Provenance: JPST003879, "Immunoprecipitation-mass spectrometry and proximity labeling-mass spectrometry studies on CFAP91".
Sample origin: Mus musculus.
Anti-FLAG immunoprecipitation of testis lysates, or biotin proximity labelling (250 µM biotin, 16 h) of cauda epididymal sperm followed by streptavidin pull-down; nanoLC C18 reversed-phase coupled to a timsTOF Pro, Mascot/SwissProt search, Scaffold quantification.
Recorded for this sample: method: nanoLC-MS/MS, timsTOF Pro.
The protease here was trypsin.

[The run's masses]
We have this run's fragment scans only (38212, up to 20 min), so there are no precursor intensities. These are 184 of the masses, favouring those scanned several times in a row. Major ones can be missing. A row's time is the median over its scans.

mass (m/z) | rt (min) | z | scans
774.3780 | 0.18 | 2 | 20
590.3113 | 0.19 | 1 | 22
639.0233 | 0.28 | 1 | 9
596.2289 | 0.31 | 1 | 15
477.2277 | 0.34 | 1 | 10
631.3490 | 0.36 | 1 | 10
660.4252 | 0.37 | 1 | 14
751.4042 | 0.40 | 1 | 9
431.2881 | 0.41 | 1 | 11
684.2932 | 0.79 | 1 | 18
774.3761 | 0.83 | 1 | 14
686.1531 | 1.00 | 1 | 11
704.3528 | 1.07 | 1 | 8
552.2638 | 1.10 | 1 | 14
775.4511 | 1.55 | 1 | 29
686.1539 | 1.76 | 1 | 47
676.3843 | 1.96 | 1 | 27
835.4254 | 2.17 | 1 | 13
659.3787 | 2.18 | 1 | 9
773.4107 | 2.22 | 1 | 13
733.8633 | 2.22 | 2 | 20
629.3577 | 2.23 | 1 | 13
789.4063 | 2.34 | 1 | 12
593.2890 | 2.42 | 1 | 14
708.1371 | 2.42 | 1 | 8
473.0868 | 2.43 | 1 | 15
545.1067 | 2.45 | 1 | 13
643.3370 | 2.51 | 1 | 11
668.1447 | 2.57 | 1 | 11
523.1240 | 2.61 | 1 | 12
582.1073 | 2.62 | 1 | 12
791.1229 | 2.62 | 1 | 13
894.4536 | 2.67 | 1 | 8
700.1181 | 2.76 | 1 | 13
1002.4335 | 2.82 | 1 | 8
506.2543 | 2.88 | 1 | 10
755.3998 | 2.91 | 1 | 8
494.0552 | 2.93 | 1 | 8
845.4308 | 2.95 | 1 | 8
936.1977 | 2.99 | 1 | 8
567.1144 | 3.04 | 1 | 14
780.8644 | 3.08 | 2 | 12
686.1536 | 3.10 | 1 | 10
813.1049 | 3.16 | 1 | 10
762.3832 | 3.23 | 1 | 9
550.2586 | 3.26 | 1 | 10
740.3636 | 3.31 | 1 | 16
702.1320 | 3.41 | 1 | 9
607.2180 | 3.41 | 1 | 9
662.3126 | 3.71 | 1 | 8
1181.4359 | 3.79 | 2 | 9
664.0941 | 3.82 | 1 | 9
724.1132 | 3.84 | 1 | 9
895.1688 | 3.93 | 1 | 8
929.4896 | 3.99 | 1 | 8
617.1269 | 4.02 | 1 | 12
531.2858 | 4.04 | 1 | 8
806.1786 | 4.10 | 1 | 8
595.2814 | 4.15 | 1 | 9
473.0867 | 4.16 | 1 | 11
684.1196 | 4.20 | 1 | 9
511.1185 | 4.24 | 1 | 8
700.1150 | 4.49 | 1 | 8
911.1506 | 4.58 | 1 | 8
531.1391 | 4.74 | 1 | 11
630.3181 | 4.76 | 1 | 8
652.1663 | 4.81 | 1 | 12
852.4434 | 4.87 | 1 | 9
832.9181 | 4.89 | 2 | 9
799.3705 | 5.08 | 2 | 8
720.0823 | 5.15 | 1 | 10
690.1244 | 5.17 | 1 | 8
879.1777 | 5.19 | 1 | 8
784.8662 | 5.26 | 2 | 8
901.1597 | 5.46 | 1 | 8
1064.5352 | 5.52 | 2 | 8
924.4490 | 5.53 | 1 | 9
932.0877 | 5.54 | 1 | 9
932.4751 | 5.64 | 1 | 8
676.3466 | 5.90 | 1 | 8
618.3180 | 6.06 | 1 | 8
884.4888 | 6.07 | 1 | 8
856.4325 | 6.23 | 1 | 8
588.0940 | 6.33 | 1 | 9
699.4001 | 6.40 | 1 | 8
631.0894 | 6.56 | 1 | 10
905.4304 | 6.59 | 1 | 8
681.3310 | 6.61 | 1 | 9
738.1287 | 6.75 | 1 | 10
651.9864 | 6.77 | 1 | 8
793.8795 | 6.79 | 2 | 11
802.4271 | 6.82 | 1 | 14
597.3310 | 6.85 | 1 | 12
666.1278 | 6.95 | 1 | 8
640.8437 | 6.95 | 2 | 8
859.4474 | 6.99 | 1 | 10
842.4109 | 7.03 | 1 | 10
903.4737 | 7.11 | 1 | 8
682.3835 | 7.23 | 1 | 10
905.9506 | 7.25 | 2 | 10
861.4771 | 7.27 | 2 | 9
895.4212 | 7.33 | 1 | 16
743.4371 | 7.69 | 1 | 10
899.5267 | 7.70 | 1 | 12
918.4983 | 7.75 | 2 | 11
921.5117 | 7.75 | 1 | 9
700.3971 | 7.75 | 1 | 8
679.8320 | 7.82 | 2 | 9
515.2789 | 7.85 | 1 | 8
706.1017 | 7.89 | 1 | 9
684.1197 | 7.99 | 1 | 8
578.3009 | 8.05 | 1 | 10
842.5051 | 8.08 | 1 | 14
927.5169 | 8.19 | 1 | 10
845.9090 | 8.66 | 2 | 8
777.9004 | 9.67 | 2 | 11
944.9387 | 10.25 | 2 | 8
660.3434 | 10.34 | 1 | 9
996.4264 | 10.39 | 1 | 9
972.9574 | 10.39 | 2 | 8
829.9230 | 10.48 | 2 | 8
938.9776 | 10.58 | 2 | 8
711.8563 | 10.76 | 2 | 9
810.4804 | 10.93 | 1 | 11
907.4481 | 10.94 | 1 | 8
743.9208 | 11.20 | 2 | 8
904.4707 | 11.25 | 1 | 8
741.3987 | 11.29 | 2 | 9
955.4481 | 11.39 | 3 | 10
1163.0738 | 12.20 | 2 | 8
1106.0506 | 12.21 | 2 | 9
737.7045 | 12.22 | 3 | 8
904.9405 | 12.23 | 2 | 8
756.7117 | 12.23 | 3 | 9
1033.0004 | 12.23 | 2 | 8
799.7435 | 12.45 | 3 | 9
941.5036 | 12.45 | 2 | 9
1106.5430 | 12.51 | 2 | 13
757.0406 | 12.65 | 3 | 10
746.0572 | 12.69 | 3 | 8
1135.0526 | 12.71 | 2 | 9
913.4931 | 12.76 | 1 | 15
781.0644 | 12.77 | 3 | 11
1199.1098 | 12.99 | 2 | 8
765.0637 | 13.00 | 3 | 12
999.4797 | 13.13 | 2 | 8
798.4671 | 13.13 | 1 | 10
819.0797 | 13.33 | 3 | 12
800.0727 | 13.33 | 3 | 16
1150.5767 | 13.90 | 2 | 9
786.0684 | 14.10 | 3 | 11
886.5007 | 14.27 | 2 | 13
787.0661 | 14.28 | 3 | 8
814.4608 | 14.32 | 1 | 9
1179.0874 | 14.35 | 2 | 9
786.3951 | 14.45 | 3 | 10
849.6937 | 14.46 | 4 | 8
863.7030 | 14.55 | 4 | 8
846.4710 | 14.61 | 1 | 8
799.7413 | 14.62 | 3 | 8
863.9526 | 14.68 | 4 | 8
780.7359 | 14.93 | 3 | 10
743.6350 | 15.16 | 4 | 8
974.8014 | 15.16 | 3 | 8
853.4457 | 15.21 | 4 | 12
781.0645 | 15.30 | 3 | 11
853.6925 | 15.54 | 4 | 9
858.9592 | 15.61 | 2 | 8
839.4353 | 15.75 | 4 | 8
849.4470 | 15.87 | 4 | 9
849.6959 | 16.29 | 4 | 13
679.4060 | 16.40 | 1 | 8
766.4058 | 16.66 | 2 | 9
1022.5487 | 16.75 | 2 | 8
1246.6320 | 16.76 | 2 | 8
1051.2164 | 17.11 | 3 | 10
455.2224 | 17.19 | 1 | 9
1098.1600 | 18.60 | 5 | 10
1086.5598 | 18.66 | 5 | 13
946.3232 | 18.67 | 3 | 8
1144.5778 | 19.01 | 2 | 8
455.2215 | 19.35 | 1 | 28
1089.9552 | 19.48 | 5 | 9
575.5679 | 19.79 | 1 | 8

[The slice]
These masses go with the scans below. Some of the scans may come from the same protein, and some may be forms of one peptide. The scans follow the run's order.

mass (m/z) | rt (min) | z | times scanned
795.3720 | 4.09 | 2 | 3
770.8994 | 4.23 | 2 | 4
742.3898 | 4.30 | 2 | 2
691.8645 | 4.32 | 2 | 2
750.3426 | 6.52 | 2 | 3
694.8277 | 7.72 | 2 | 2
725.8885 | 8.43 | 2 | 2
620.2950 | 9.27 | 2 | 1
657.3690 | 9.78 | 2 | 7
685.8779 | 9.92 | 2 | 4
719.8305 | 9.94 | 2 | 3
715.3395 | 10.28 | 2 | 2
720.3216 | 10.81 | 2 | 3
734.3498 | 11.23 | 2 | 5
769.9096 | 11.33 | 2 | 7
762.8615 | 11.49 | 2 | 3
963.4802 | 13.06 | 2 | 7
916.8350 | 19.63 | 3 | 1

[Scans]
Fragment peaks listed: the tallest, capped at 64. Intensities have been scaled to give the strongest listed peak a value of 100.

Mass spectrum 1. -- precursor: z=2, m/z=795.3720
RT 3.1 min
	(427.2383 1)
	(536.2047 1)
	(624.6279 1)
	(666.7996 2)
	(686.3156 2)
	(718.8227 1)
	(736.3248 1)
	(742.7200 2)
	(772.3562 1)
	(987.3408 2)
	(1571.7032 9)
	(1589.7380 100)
Match: RREEDQNELNMR - low, 60%
From: Cilia- and flagella-associated protein 91 (Cfap91, Q8BRC6), if the peptide is right
Marked peaks:
- b5, 686.3156
- precursor, 1589.7380

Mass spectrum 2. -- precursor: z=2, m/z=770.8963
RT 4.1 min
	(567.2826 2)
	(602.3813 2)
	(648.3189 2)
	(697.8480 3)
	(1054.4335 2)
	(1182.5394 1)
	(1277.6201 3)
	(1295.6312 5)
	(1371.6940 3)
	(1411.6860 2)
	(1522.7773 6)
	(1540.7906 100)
Match: [+57.0215]-TSHALQEDDKLVK - very low, 30% or TSH[+57.0215]ALQEDDKLVK - very low, 25%
From: Cilia- and flagella-associated protein 91 (Cfap91, Q8BRC6), if the peptide is right
Marked peaks under the best match:
- b5, 567.2826
- y5, 602.3813
- b11++, 648.3189
- b12++, 697.8480
- b9, 1054.4335
- b10, 1182.5394
- b11-H2O, 1277.6201
- b11, 1295.6312
- precursor, 1540.7906

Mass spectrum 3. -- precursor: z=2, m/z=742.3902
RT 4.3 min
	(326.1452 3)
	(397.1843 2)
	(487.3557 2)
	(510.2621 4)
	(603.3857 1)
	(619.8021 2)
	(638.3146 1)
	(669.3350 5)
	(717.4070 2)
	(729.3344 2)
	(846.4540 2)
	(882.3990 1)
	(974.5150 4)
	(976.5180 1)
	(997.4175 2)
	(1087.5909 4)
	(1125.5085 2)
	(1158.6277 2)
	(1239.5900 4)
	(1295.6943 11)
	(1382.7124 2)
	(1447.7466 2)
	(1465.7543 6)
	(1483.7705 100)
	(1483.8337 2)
Match: TSHALQEDDKLVK - high, 99%
From: Cilia- and flagella-associated protein 91 (Cfap91, Q8BRC6)
Marked peaks:
- b3, 326.1452
- b4, 397.1843
- y4, 487.3557
- b5, 510.2621
- b11++, 619.8021
- b6, 638.3146
- b12++, 669.3350
- y6, 717.4070
- y7, 846.4540
- b8, 882.3990
- y8, 974.5150
- b9, 997.4175
- y9, 1087.5909
- b10, 1125.5085
- y10, 1158.6277
- y11, 1295.6943
- y12, 1382.7124
- precursor, 1483.7705

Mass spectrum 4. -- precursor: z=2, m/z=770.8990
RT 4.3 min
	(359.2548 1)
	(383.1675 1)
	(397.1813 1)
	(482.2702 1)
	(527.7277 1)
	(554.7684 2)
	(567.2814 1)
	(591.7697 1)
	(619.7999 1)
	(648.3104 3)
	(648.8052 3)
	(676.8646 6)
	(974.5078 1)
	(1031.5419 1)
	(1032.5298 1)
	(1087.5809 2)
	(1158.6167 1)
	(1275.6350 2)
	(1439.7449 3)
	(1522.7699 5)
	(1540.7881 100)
Match: TSH[+57.0215]ALQEDDKLVK - low, 40%
From: Cilia- and flagella-associated protein 91 (Cfap91, Q8BRC6), if the peptide is right
Marked peaks:
- b3, 383.1675
- b9++, 527.7277
- b5, 567.2814
- b10++, 591.7697
- b11++, 648.3104
- y11++, 676.8646
- y8, 974.5078
- y9, 1087.5809
- y10, 1158.6167
- y12, 1439.7449
- precursor, 1540.7881

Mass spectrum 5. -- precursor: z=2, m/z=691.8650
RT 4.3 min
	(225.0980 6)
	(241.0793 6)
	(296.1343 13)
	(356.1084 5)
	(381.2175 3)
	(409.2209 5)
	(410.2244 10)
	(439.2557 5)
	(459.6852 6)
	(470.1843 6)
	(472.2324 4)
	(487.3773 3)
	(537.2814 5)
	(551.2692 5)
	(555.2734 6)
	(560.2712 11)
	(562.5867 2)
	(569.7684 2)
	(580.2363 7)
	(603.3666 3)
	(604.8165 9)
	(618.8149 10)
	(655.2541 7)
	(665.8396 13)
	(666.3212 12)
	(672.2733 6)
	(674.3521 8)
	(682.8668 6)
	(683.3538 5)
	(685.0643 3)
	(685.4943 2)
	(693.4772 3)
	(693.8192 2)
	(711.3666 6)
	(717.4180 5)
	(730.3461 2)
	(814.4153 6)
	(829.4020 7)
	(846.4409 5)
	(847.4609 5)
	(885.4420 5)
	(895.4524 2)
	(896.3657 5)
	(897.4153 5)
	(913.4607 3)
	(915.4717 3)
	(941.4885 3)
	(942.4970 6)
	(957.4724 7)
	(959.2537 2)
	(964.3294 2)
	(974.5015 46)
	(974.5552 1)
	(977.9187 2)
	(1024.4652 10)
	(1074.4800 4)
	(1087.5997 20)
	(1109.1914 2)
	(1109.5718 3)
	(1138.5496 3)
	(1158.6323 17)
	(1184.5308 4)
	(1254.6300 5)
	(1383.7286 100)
Compared with scan 3, this peptide measures about 101.05 Da lighter. The peaks in common include scan 3's y6, y7, y8, y9 and y10. Moved by the same mass: that scan's b3 to 225.0980 (b2 here), b4 to 296.1343 (b3 here), b5 to 409.2209 (b4 here), b9 to 896.3657 (b8 here), b10 to 1024.4652 (b9 here).
Match: SHALQEDDKLVK - high, 99%
From: Cilia- and flagella-associated protein 91 (Cfap91, Q8BRC6)
Marked peaks:
- b2, 225.0980
- b3, 296.1343
- b4, 409.2209
- b5, 537.2814
- b10-H2O++, 560.2712
- b11++, 618.8149
- b6, 666.3212
- precursor-H2O++, 682.8668
- precursor-NH3++, 683.3538
- y6, 717.4180
- y7, 846.4409
- b8, 896.3657
- y8-NH3, 957.4724
- y8, 974.5015
- b9, 1024.4652
- y9, 1087.5997
- y10, 1158.6323

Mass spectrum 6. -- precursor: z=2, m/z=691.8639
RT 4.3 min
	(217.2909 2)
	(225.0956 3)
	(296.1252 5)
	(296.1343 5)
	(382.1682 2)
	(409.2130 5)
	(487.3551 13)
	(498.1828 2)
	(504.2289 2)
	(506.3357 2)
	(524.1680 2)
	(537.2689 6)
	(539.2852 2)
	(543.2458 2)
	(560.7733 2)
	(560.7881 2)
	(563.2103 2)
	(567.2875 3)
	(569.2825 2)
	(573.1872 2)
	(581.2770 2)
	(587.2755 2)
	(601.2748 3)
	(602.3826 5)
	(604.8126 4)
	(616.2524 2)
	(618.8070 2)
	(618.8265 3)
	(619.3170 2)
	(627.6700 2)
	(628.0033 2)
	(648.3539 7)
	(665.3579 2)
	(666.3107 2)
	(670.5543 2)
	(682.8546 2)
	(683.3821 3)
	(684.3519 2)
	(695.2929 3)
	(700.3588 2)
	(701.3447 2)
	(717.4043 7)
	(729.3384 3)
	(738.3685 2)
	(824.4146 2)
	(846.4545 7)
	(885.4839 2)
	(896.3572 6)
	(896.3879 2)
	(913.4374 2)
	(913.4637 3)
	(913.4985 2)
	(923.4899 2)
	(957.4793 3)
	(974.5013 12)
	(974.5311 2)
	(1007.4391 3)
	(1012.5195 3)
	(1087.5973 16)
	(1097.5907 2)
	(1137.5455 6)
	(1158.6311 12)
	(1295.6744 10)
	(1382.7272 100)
Same precursor as scan 5 and at about the same time. Shared peaks include scan 5's b5, b6, b11++, y6, y7, y8, y9 and y10.
Match: SHALQEDDKLVK - high, 99%
From: Cilia- and flagella-associated protein 91 (Cfap91, Q8BRC6)
Marked peaks:
- b2, 225.0956
- b3, 296.1343
- b7-H2O++, 382.1682
- b4, 409.2130
- y4, 487.3551
- b9-NH3++, 504.2289
- b5, 537.2689
- b10-NH3++, 560.7733
- b10++, 569.2825
- y5, 602.3826
- b11++, 618.8070
- y11++, 648.3539
- b6, 666.3107
- precursor-H2O++, 682.8546
- y6, 717.4043
- y7, 846.4545
- b8, 896.3879
- y8-NH3, 957.4793
- y8, 974.5013
- b9-NH3, 1007.4391
- y9, 1087.5973
- b10, 1137.5455
- y10, 1158.6311
- y11, 1295.6744

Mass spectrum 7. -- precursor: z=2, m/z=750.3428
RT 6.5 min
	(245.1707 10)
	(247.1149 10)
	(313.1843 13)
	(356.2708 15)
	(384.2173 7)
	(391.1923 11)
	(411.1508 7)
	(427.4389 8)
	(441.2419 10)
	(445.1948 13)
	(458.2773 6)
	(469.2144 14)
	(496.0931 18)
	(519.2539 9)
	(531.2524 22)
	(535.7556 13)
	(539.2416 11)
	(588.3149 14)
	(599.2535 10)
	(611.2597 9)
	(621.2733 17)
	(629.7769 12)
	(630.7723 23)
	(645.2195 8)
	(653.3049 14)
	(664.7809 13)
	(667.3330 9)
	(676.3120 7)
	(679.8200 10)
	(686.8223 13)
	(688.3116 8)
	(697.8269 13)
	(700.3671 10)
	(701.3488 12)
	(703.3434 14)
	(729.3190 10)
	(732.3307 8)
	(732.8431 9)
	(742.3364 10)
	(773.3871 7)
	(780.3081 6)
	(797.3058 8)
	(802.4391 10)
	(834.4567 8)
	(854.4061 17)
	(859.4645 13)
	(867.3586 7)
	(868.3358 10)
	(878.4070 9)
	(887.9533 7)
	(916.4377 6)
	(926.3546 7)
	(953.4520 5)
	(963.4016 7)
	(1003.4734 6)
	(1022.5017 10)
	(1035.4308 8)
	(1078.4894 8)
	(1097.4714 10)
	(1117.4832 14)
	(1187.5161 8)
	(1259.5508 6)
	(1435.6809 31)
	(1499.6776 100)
Match: LQAAM[+15.9949]DTSFQM[+15.9949]PK - fairly high, 90%
From: Cilia- and flagella-associated protein 91 (Cfap91, Q8BRC6)
Marked peaks:
- b3, 313.1843
- b4, 384.2173
- y3, 391.1923
- y4, 519.2539
- b5, 531.2524
- y11-NH3++, 621.2733
- y11++, 629.7769
- b7-H2O, 729.3190
- y7, 854.4061
- b9-H2O, 963.4016
- y10, 1187.5161
- precursor, 1499.6776

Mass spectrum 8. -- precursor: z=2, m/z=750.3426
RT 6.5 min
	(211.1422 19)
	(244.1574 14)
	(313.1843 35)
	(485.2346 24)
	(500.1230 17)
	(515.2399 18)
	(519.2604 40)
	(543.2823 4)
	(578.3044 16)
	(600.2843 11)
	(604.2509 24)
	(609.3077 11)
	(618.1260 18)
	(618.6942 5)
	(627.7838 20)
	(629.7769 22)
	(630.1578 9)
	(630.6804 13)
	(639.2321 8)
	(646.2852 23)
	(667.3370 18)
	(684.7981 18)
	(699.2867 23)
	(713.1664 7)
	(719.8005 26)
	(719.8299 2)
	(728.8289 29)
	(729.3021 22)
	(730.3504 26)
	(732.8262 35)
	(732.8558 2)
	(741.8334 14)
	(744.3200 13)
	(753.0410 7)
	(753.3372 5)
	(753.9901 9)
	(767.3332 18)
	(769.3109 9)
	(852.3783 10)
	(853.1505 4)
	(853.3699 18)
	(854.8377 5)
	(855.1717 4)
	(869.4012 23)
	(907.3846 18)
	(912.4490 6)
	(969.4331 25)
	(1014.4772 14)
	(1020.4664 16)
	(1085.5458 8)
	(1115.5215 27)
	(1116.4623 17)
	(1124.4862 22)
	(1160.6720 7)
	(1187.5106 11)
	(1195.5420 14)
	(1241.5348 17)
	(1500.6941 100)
Same precursor as scan 7 and at about the same time. The peaks in common include scan 7's b3, y4, y10 and y11++.
Match: LQAAM[+15.9949]DTSFQM[+15.9949]PK - high, 99%
From: Cilia- and flagella-associated protein 91 (Cfap91, Q8BRC6)
Marked peaks:
- b3, 313.1843
- y4, 519.2604
- y11++, 629.7769
- b6, 646.2852
- y12-H2O++, 684.7981
- precursor-NH3++, 741.8334
- y8, 969.4331
- y9, 1116.4623
- y10, 1187.5106
- y11-NH3, 1241.5348

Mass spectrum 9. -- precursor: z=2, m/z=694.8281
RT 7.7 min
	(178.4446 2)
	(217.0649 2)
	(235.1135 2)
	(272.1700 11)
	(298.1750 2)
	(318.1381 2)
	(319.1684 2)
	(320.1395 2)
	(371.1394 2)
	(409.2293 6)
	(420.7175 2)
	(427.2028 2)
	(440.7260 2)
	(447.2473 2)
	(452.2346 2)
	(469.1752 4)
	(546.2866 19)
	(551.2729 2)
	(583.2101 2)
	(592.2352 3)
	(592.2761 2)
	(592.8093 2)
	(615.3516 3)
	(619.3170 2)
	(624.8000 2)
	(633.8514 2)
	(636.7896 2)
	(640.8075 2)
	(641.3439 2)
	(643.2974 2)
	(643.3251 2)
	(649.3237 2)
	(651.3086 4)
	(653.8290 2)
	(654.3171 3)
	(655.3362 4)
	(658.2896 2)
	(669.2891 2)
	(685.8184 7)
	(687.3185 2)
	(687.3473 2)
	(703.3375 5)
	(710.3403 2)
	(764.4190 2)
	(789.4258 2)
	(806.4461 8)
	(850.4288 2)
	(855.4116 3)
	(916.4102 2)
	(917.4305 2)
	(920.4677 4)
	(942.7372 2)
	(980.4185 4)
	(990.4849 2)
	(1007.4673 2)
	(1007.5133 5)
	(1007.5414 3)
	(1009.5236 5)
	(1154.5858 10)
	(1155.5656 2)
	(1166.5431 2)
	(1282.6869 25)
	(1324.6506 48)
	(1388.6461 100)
Match: SM[+15.9949]FSNLFHHPR - high, 99%
From: Cilia- and flagella-associated protein 91 (Cfap91, Q8BRC6)
Marked peaks:
- b2-H2O, 217.0649
- y2, 272.1700
- y3, 409.2293
- y7-NH3++, 452.2346
- b4, 469.1752
- y4, 546.2866
- b5, 583.2101
- y10++, 651.3086
- precursor-H2O++, 685.8184
- y6-NH3, 789.4258
- y6, 806.4461
- y7, 920.4677
- b8, 980.4185
- y8-NH3, 990.4849
- y8, 1007.5133
- y9, 1154.5858
- precursor, 1388.6461

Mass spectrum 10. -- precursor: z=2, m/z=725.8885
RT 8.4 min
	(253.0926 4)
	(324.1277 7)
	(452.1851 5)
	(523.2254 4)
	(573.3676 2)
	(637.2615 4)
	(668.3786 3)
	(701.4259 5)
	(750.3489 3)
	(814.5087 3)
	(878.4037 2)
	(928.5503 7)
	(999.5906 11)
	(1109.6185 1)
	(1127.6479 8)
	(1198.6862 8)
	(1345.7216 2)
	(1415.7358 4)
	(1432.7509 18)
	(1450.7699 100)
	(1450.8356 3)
Match: DHAQANIQATLIR - high, 99%
From: Cilia- and flagella-associated protein 91 (Cfap91, Q8BRC6)
Marked peaks:
- b2, 253.0926
- b3, 324.1277
- b4, 452.1851
- b5, 523.2254
- y5, 573.3676
- b6, 637.2615
- y12++, 668.3786
- y6, 701.4259
- b7, 750.3489
- y7, 814.5087
- b8, 878.4037
- y8, 928.5503
- y9, 999.5906
- y10, 1127.6479
- y11, 1198.6862
- precursor, 1450.7699

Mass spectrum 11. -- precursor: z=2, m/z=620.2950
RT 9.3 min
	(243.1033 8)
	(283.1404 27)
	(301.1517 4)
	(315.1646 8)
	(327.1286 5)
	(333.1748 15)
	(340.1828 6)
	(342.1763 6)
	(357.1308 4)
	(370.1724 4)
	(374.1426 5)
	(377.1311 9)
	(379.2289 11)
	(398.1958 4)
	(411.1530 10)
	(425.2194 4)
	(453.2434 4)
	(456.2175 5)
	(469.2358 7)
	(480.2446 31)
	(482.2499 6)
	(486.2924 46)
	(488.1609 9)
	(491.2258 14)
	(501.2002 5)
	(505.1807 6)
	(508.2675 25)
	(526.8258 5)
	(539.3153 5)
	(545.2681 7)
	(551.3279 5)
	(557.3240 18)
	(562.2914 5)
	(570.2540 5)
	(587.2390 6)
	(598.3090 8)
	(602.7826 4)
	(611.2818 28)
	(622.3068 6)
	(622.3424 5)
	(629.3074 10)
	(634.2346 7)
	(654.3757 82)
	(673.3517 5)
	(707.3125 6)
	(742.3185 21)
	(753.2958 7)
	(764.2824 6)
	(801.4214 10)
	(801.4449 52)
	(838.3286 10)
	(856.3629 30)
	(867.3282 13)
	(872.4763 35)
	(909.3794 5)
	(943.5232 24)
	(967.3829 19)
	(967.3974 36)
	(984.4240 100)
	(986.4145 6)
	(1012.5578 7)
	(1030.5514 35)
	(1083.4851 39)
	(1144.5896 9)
Match: [+57.0215]-VVQNMMFEGK - fairly high, 85%
From: Cilia- and flagella-associated protein 91 (Cfap91, Q8BRC6)
Marked peaks:
- y3-H2O, 315.1646
- y3, 333.1748
- internal-VQN, 342.1763
- internal-NMM, 377.1311
- y4, 480.2446
- y5, 611.2818
- b5, 629.3074
- y6, 742.3185
- y7, 856.3629
- y8-NH3, 967.3974
- y8, 984.4240
- y9, 1083.4851

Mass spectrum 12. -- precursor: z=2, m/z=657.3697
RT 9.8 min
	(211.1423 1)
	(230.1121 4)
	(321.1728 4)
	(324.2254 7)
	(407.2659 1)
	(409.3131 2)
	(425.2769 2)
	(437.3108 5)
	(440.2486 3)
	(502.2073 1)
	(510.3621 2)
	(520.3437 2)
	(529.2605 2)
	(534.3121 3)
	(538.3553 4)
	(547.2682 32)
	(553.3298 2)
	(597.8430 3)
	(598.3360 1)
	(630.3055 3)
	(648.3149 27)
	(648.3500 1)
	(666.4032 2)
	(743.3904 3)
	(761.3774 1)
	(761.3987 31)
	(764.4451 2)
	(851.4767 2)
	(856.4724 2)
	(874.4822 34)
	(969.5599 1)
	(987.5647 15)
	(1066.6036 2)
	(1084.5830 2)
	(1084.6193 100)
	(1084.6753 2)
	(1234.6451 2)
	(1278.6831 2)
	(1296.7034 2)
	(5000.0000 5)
Match: TQPLLLTPESSK - high, 99%
From: Cilia- and flagella-associated protein 91 (Cfap91, Q8BRC6)
Marked peaks:
- internal-PL, 211.1423
- b2, 230.1121
- y3, 321.1728
- internal-PLL, 324.2254
- internal-PLLL, 437.3108
- b4, 440.2486
- y5-H2O, 529.2605
- internal-PLLLT, 538.3553
- y5, 547.2682
- b5, 553.3298
- y6-H2O, 630.3055
- y6, 648.3149
- y7-H2O, 743.3904
- y7, 761.3987
- y8-H2O, 856.4724
- y8, 874.4822
- y9-H2O, 969.5599
- y9, 987.5647
- y10-H2O, 1066.6036
- y10, 1084.6193

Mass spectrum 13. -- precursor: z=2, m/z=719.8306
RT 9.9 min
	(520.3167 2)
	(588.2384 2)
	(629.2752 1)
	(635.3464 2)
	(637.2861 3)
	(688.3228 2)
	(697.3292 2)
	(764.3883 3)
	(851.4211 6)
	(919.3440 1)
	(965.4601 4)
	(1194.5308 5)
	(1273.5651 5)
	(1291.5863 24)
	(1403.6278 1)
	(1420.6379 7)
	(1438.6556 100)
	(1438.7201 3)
Match: FPDNNSEDFVVR - high, 99%
From: Cilia- and flagella-associated protein 91 (Cfap91, Q8BRC6)
Marked peaks:
- y4, 520.3167
- b5, 588.2384
- y5, 635.3464
- y11-H2O++, 637.2861
- y6, 764.3883
- y7, 851.4211
- b8, 919.3440
- y8, 965.4601
- y10, 1194.5308
- y11-H2O, 1273.5651
- y11, 1291.5863
- precursor, 1438.6556

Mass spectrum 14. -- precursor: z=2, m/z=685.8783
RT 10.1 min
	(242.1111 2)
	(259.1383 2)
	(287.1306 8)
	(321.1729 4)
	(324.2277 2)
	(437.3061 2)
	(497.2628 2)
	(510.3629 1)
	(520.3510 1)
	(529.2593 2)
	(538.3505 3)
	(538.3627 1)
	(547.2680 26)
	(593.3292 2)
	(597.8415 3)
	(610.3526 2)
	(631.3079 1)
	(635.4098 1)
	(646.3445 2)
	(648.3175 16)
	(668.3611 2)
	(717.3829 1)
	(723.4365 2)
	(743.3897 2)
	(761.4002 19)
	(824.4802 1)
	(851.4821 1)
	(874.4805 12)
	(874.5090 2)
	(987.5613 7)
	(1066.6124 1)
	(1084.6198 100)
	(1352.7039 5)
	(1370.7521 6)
Compared with scan 12, this peptide measures about 57.02 Da heavier. Recurring here: scan 12's y3, y5, y6, y7, y8, y9 and y10. Shifted by that mass: that scan's b2 to 287.1306, b4 to 497.2628, b5 to 610.3526.
Match: [+57.0215]-TQPLLLTPESSK - medium, 65%
From: Cilia- and flagella-associated protein 91 (Cfap91, Q8BRC6), if the peptide is right
Marked peaks:
- a2, 259.1383
- b2, 287.1306
- y3, 321.1729
- internal-PLL, 324.2277
- internal-PLLL, 437.3061
- b4, 497.2628
- y5-H2O, 529.2593
- y5, 547.2680
- b5-NH3, 593.3292
- y11-H2O++, 597.8415
- b5, 610.3526
- internal-PLLLTP, 635.4098
- y6, 648.3175
- b6, 723.4365
- y7-H2O, 743.3897
- y7, 761.4002
- b7, 824.4802
- y8, 874.4805
- y9, 987.5613
- y10-H2O, 1066.6124
- y10, 1084.6198

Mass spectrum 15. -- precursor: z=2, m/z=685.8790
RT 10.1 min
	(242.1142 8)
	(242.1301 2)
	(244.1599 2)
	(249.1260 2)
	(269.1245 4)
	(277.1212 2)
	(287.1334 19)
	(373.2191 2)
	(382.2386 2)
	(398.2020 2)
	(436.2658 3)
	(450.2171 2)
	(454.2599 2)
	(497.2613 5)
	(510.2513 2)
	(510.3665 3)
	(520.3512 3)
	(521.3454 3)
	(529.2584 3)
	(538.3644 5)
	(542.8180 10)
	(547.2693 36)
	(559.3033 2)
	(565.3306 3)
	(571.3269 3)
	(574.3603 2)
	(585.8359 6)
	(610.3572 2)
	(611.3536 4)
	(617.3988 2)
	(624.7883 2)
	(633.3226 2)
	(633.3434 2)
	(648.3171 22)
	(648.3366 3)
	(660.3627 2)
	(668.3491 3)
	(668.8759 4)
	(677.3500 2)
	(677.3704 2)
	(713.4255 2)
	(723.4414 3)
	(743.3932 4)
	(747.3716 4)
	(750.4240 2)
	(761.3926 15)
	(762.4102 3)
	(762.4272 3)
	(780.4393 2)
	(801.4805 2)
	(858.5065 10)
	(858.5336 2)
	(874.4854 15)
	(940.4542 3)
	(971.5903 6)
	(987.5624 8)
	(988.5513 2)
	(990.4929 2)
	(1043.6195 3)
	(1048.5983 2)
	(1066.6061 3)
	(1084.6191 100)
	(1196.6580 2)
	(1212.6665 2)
Relative to scan 12, this peptide measures about 57.02 Da heavier. The peaks in common include scan 12's y5, y6, y7, y8, y9 and y10. Shifted by that mass: that scan's b2 to 287.1334, b4 to 497.2613, b5 to 610.3572.
Match: [+57.0215]-TQPLLLTPESSK - fairly high, 85%
From: Cilia- and flagella-associated protein 91 (Cfap91, Q8BRC6)
Marked peaks:
- b2-H2O, 269.1245
- b2, 287.1334
- y4, 450.2171
- b4, 497.2613
- y5-H2O, 529.2584
- y10++, 542.8180
- y5, 547.2693
- b5, 610.3572
- y6, 648.3171
- precursor-NH3++, 677.3704
- b6, 723.4414
- y7-H2O, 743.3932
- y7, 761.3926
- y8, 874.4854
- y9, 987.5624
- y10-H2O, 1066.6061
- y10, 1084.6191
- y11, 1212.6665

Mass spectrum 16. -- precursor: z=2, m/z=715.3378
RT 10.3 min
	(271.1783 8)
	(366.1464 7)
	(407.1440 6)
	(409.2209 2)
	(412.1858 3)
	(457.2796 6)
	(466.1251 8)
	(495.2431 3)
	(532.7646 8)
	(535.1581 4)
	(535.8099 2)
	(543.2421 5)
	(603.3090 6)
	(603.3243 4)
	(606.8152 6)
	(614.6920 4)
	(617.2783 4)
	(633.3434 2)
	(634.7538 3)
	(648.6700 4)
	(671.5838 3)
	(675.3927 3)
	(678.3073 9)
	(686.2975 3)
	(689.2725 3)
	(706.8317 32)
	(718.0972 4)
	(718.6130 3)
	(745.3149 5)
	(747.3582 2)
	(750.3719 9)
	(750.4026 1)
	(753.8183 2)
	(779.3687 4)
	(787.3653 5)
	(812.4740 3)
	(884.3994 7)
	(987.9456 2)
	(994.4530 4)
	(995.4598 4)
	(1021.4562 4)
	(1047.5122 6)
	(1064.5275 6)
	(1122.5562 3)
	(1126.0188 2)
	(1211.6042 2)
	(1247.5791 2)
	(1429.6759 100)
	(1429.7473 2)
Match: SMFSNLFH[+57.0215]HPR - medium, 70%
From: Cilia- and flagella-associated protein 91 (Cfap91, Q8BRC6), if the peptide is right
Marked peaks:
- b3, 366.1464
- y8++, 532.7646
- y4, 603.3090
- precursor-NH3++, 706.8317
- y5, 750.3719
- b8, 1021.4562
- y8-NH3, 1047.5122
- y8, 1064.5275
- y9, 1211.6042
- precursor, 1429.6759

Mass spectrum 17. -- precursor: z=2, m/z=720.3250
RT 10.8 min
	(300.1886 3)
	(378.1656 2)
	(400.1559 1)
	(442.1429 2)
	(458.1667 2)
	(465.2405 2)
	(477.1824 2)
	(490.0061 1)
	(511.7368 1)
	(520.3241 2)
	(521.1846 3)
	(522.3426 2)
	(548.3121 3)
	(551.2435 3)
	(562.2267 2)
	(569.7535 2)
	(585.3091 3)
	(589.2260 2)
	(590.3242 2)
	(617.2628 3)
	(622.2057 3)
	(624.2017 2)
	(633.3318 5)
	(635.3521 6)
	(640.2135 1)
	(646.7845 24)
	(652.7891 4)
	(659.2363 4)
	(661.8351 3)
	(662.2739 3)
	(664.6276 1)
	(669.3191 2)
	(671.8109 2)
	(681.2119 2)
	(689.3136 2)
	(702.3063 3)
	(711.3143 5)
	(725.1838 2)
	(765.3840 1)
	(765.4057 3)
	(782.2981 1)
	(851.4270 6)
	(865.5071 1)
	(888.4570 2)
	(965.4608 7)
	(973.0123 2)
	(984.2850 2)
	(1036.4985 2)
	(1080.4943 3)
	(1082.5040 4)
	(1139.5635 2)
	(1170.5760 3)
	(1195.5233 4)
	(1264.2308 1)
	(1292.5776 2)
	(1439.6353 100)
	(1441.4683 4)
Compared with scan 13, the neutral mass is about 0.99 Da heavier. The peaks in common include scan 13's y4, y5, y7 and y8. Moved by the same mass: that scan's b5 to 589.2260, y10 to 1195.5233, y11 to 1292.5776.
Match: FPDN[+0.9840]NSEDFVVR - fairly high, 95%
From: Cilia- and flagella-associated protein 91 (Cfap91, Q8BRC6)
Marked peaks:
- y4, 520.3241
- b5, 589.2260
- y5, 635.3521
- b6-NH3, 659.2363
- precursor-H2O++, 711.3143
- y7, 851.4270
- y8, 965.4608
- y9, 1080.4943
- y10, 1195.5233
- y11, 1292.5776
- precursor, 1439.6353

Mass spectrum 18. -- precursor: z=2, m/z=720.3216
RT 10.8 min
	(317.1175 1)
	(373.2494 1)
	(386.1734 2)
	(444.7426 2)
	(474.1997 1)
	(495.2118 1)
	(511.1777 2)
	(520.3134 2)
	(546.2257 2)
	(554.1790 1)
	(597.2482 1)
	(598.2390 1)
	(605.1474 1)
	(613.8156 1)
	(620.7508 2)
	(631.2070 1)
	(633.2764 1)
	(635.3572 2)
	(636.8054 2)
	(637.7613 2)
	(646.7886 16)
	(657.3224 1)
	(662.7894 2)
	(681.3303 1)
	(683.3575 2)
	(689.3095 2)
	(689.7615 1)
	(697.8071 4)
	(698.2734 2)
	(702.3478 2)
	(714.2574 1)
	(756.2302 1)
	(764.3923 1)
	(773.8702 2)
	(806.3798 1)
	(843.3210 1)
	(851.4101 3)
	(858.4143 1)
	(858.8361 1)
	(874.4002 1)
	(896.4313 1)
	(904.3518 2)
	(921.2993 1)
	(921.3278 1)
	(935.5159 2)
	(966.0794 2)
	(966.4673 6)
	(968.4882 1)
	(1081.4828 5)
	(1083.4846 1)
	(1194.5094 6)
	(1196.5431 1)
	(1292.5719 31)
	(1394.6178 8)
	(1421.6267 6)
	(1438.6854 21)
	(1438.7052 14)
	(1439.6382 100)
The same precursor as scan 17 and at about the same time. A modification may sit on another residue here, which would move the fragments between the two sites. Recurring here: scan 17's y5, y7 and y11.
Match: FPDNN[+0.9840]SEDFVVR - fairly high, 95%
From: Cilia- and flagella-associated protein 91 (Cfap91, Q8BRC6)
Marked peaks:
- y3, 373.2494
- b4, 474.1997
- y5, 635.3572
- y11++, 646.7886
- y6, 764.3923
- y7, 851.4101
- y8, 966.4673
- y11, 1292.5719
- precursor, 1439.6382

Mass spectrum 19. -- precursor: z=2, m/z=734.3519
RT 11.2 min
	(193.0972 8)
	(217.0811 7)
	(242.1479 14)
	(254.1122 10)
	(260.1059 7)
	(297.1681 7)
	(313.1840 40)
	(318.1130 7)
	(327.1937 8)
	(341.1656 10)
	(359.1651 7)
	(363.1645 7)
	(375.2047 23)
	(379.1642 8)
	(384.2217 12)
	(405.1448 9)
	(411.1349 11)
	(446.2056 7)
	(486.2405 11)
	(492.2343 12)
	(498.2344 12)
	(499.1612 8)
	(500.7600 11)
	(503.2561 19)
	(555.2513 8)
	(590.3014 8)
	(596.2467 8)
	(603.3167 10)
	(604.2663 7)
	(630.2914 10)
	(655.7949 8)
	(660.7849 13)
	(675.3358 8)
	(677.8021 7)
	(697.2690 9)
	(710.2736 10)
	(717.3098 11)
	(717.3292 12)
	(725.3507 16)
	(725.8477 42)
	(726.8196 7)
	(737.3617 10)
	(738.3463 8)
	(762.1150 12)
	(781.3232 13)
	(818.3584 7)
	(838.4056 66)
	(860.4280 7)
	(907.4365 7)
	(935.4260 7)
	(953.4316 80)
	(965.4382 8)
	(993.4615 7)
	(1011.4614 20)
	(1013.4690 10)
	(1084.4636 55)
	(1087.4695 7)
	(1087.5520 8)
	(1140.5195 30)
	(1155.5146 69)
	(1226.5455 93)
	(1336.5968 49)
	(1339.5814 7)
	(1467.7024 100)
Compared with scan 8, this peptide measures about 31.98 Da lighter. The peaks in common include scan 8's b3. Moved by the same mass: that scan's y9 to 1084.4636, y10 to 1155.5146.
Match: LQAAMDTSFQMPK - high, 99%
From: Cilia- and flagella-associated protein 91 (Cfap91, Q8BRC6)
Marked peaks:
- internal-DT, 217.0811
- b2, 242.1479
- internal-QM, 260.1059
- b3, 313.1840
- internal-SFQ, 363.1645
- y3, 375.2047
- b4, 384.2217
- y4-NH3, 486.2405
- b5-NH3, 498.2344
- y4, 503.2561
- b6, 630.2914
- y12++, 677.8021
- precursor-H2O++, 725.3507
- precursor-NH3++, 725.8477
- y6, 737.3617
- b8, 818.3584
- y7, 838.4056
- y8-H2O, 935.4260
- y8, 953.4316
- b9, 965.4382
- y9, 1084.4636
- y10, 1155.5146
- y11, 1226.5455
- y12-H2O, 1336.5968

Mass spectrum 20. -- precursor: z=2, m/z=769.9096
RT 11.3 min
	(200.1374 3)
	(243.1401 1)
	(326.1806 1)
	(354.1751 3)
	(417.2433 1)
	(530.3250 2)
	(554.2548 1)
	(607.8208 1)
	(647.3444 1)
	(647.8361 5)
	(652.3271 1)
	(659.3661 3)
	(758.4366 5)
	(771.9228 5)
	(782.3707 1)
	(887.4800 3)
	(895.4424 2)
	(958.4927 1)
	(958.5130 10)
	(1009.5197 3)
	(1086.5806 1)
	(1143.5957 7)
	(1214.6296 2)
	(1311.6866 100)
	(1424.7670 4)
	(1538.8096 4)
Match: [+57.0215]-GLPAGQAEVEIIER - fairly high, 90%
From: Cilia- and flagella-associated protein 91 (Cfap91, Q8BRC6)
Marked peaks:
- a2, 200.1374
- internal-PAGQ, 354.1751
- y3, 417.2433
- y4, 530.3250
- internal-PAGQAE, 554.2548
- y11++, 607.8208
- y12-H2O++, 647.3444
- y12-NH3++, 647.8361
- y5, 659.3661
- y6, 758.4366
- y7, 887.4800
- y8, 958.5130
- y9, 1086.5806
- y10, 1143.5957
- y11, 1214.6296
- y12, 1311.6866
- y13, 1424.7670
- precursor, 1538.8096

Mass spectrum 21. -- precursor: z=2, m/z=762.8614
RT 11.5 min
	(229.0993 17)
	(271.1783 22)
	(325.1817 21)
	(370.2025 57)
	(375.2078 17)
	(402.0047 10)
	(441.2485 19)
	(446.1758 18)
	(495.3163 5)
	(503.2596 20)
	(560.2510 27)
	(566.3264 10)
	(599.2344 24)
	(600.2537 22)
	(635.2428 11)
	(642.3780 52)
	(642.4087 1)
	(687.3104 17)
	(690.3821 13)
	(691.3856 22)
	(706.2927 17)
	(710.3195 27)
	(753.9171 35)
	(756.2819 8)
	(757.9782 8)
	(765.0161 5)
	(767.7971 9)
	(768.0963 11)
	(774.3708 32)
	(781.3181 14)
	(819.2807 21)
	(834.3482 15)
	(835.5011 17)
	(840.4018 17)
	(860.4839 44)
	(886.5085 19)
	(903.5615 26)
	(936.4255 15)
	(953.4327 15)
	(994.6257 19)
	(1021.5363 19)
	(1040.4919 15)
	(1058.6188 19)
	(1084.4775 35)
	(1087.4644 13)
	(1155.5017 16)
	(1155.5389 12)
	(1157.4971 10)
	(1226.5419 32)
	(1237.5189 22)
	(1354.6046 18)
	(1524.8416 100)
Relative to scan 19, the neutral mass is about 57.02 Da heavier. The peaks in common include that scan's y3, y4, y8, y9, y10 and y11. Shifted by that mass: scan 19's b3 to 370.2025, b4 to 441.2485, b6 to 687.3104.
Match: [+57.0215]-LQAAMDTSFQMPK - fairly high, 90%
From: Cilia- and flagella-associated protein 91 (Cfap91, Q8BRC6)
Marked peaks:
- a2, 271.1783
- b3, 370.2025
- y3, 375.2078
- b4, 441.2485
- y4, 503.2596
- b6, 687.3104
- y8-NH3, 936.4255
- y8, 953.4327
- y9, 1084.4775
- y10, 1155.5017
- y11, 1226.5419
- y12, 1354.6046

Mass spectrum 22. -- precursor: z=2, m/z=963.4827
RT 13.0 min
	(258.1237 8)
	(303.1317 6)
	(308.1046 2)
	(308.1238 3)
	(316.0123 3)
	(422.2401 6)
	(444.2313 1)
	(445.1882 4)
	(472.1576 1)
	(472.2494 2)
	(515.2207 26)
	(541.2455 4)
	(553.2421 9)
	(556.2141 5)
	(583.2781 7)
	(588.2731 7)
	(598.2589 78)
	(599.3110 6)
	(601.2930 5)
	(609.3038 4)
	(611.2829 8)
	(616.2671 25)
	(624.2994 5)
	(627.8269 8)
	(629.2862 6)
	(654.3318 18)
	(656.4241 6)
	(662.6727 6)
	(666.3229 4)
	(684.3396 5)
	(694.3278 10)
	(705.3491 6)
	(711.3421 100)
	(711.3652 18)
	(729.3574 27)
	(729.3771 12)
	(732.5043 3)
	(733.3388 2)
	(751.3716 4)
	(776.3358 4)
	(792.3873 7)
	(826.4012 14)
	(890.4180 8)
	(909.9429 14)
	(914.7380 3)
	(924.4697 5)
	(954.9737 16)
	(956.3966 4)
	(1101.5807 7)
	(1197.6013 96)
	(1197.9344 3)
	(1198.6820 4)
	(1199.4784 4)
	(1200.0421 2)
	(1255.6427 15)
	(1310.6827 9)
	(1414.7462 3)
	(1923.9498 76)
Match: [+57.0215]-AWEATLPPLNDSVQAEK - very low, 35%
From: Cilia- and flagella-associated protein 91 (Cfap91, Q8BRC6), if the peptide is right
Marked peaks:
- b4, 515.2207
- a5, 588.2731
- b5-H2O, 598.2589
- y11++, 599.3110
- b5, 616.2671
- b6-H2O, 711.3421
- b6, 729.3574
- b7, 826.4012
- y8, 890.4180
- y11, 1197.6013
- y12, 1310.6827

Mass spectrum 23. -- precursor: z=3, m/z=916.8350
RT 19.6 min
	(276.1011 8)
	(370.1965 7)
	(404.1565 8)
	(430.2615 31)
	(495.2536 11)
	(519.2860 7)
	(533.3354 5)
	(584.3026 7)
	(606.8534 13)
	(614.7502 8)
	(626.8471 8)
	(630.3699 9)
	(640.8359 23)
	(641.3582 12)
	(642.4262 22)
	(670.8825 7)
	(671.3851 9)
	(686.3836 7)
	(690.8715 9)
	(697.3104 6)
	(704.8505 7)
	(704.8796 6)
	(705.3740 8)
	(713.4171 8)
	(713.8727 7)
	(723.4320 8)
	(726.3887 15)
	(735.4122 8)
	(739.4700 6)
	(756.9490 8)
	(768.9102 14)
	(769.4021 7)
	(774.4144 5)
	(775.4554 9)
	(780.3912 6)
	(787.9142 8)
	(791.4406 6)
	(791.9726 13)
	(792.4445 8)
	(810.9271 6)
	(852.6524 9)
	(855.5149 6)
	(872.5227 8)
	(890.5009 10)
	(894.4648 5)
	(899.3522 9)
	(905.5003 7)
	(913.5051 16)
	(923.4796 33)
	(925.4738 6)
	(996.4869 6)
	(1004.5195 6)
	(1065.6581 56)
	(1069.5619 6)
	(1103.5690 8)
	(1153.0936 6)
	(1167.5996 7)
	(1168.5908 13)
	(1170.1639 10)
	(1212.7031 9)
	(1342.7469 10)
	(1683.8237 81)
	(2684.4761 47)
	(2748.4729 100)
Match: FFDRPFLPFLQQM[+15.9949]PLNVVLSPVK - high, 99%
From: Cilia- and flagella-associated protein 91 (Cfap91, Q8BRC6)
Marked peaks:
- internal-QM[+15.9949], 276.1011
- internal-QQM[+15.9949], 404.1565
- y4, 430.2615
- y10++, 533.3354
- b9++, 584.3026
- y11++, 606.8534
- b10++, 640.8359
- y6, 642.4262
- y12++, 670.8825
- y12++ 13C, 671.3851
- b11++, 704.8796
- y13-NH3++, 726.3887
- b12++, 768.9102
- y14++, 791.4406
- y8, 855.5149
- y16++, 913.5051
- b7, 923.4796
- b16++, 1004.5195
- y10, 1065.6581
- b18++, 1103.5690
- b9, 1167.5996
- y20++, 1170.1639
- y11, 1212.7031
- b13, 1683.8237
- precursor, 2748.4729

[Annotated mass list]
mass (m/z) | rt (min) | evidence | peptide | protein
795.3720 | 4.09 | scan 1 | RREEDQNELNMR (uncertain) | Cfap91, if the peptide is right
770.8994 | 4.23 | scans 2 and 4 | TSH[+57.0215]ALQEDDKLVK (only a guess) | Cfap91, if the peptide is right
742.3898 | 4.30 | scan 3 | TSHALQEDDKLVK | Cfap91
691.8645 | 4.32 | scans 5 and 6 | SHALQEDDKLVK | Cfap91
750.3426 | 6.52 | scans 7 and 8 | LQAAM[+15.9949]DTSFQM[+15.9949]PK | Cfap91
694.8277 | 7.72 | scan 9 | SM[+15.9949]FSNLFHHPR | Cfap91
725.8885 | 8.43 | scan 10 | DHAQANIQATLIR | Cfap91
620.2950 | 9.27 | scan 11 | [+57.0215]-VVQNMMFEGK | Cfap91
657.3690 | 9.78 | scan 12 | TQPLLLTPESSK | Cfap91
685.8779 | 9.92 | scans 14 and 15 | [+57.0215]-TQPLLLTPESSK | Cfap91
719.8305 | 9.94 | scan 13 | FPDNNSEDFVVR | Cfap91
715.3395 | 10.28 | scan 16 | SMFSNLFH[+57.0215]HPR (uncertain) | Cfap91, if the peptide is right
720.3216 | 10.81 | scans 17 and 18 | FPDN[+0.9840]NSEDFVVR | Cfap91
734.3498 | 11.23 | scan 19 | LQAAMDTSFQMPK | Cfap91
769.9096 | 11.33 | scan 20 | [+57.0215]-GLPAGQAEVEIIER | Cfap91
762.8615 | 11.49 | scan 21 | [+57.0215]-LQAAMDTSFQMPK | Cfap91
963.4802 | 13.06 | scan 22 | [+57.0215]-AWEATLPPLNDSVQAEK (only a guess) | Cfap91, if the peptide is right
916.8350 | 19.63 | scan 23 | FFDRPFLPFLQQM[+15.9949]PLNVVLSPVK | Cfap91

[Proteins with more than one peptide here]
- Scans 3, 5, 6, 7, 8, 9, 10, 11, 12, 13, 15, 17, 18, 19, 20, 21 and 23: 10 peptides of Cilia- and flagella-associated protein 91 (Cfap91, Q8BRC6). These scans cover residues 51-63, 74-84, 116-128, 144-178, 229-242, 380-391, 506-515 and 527-539 of its 783 residues. Scans 1, 2, 4, 14, 16 and 22 may belong here too.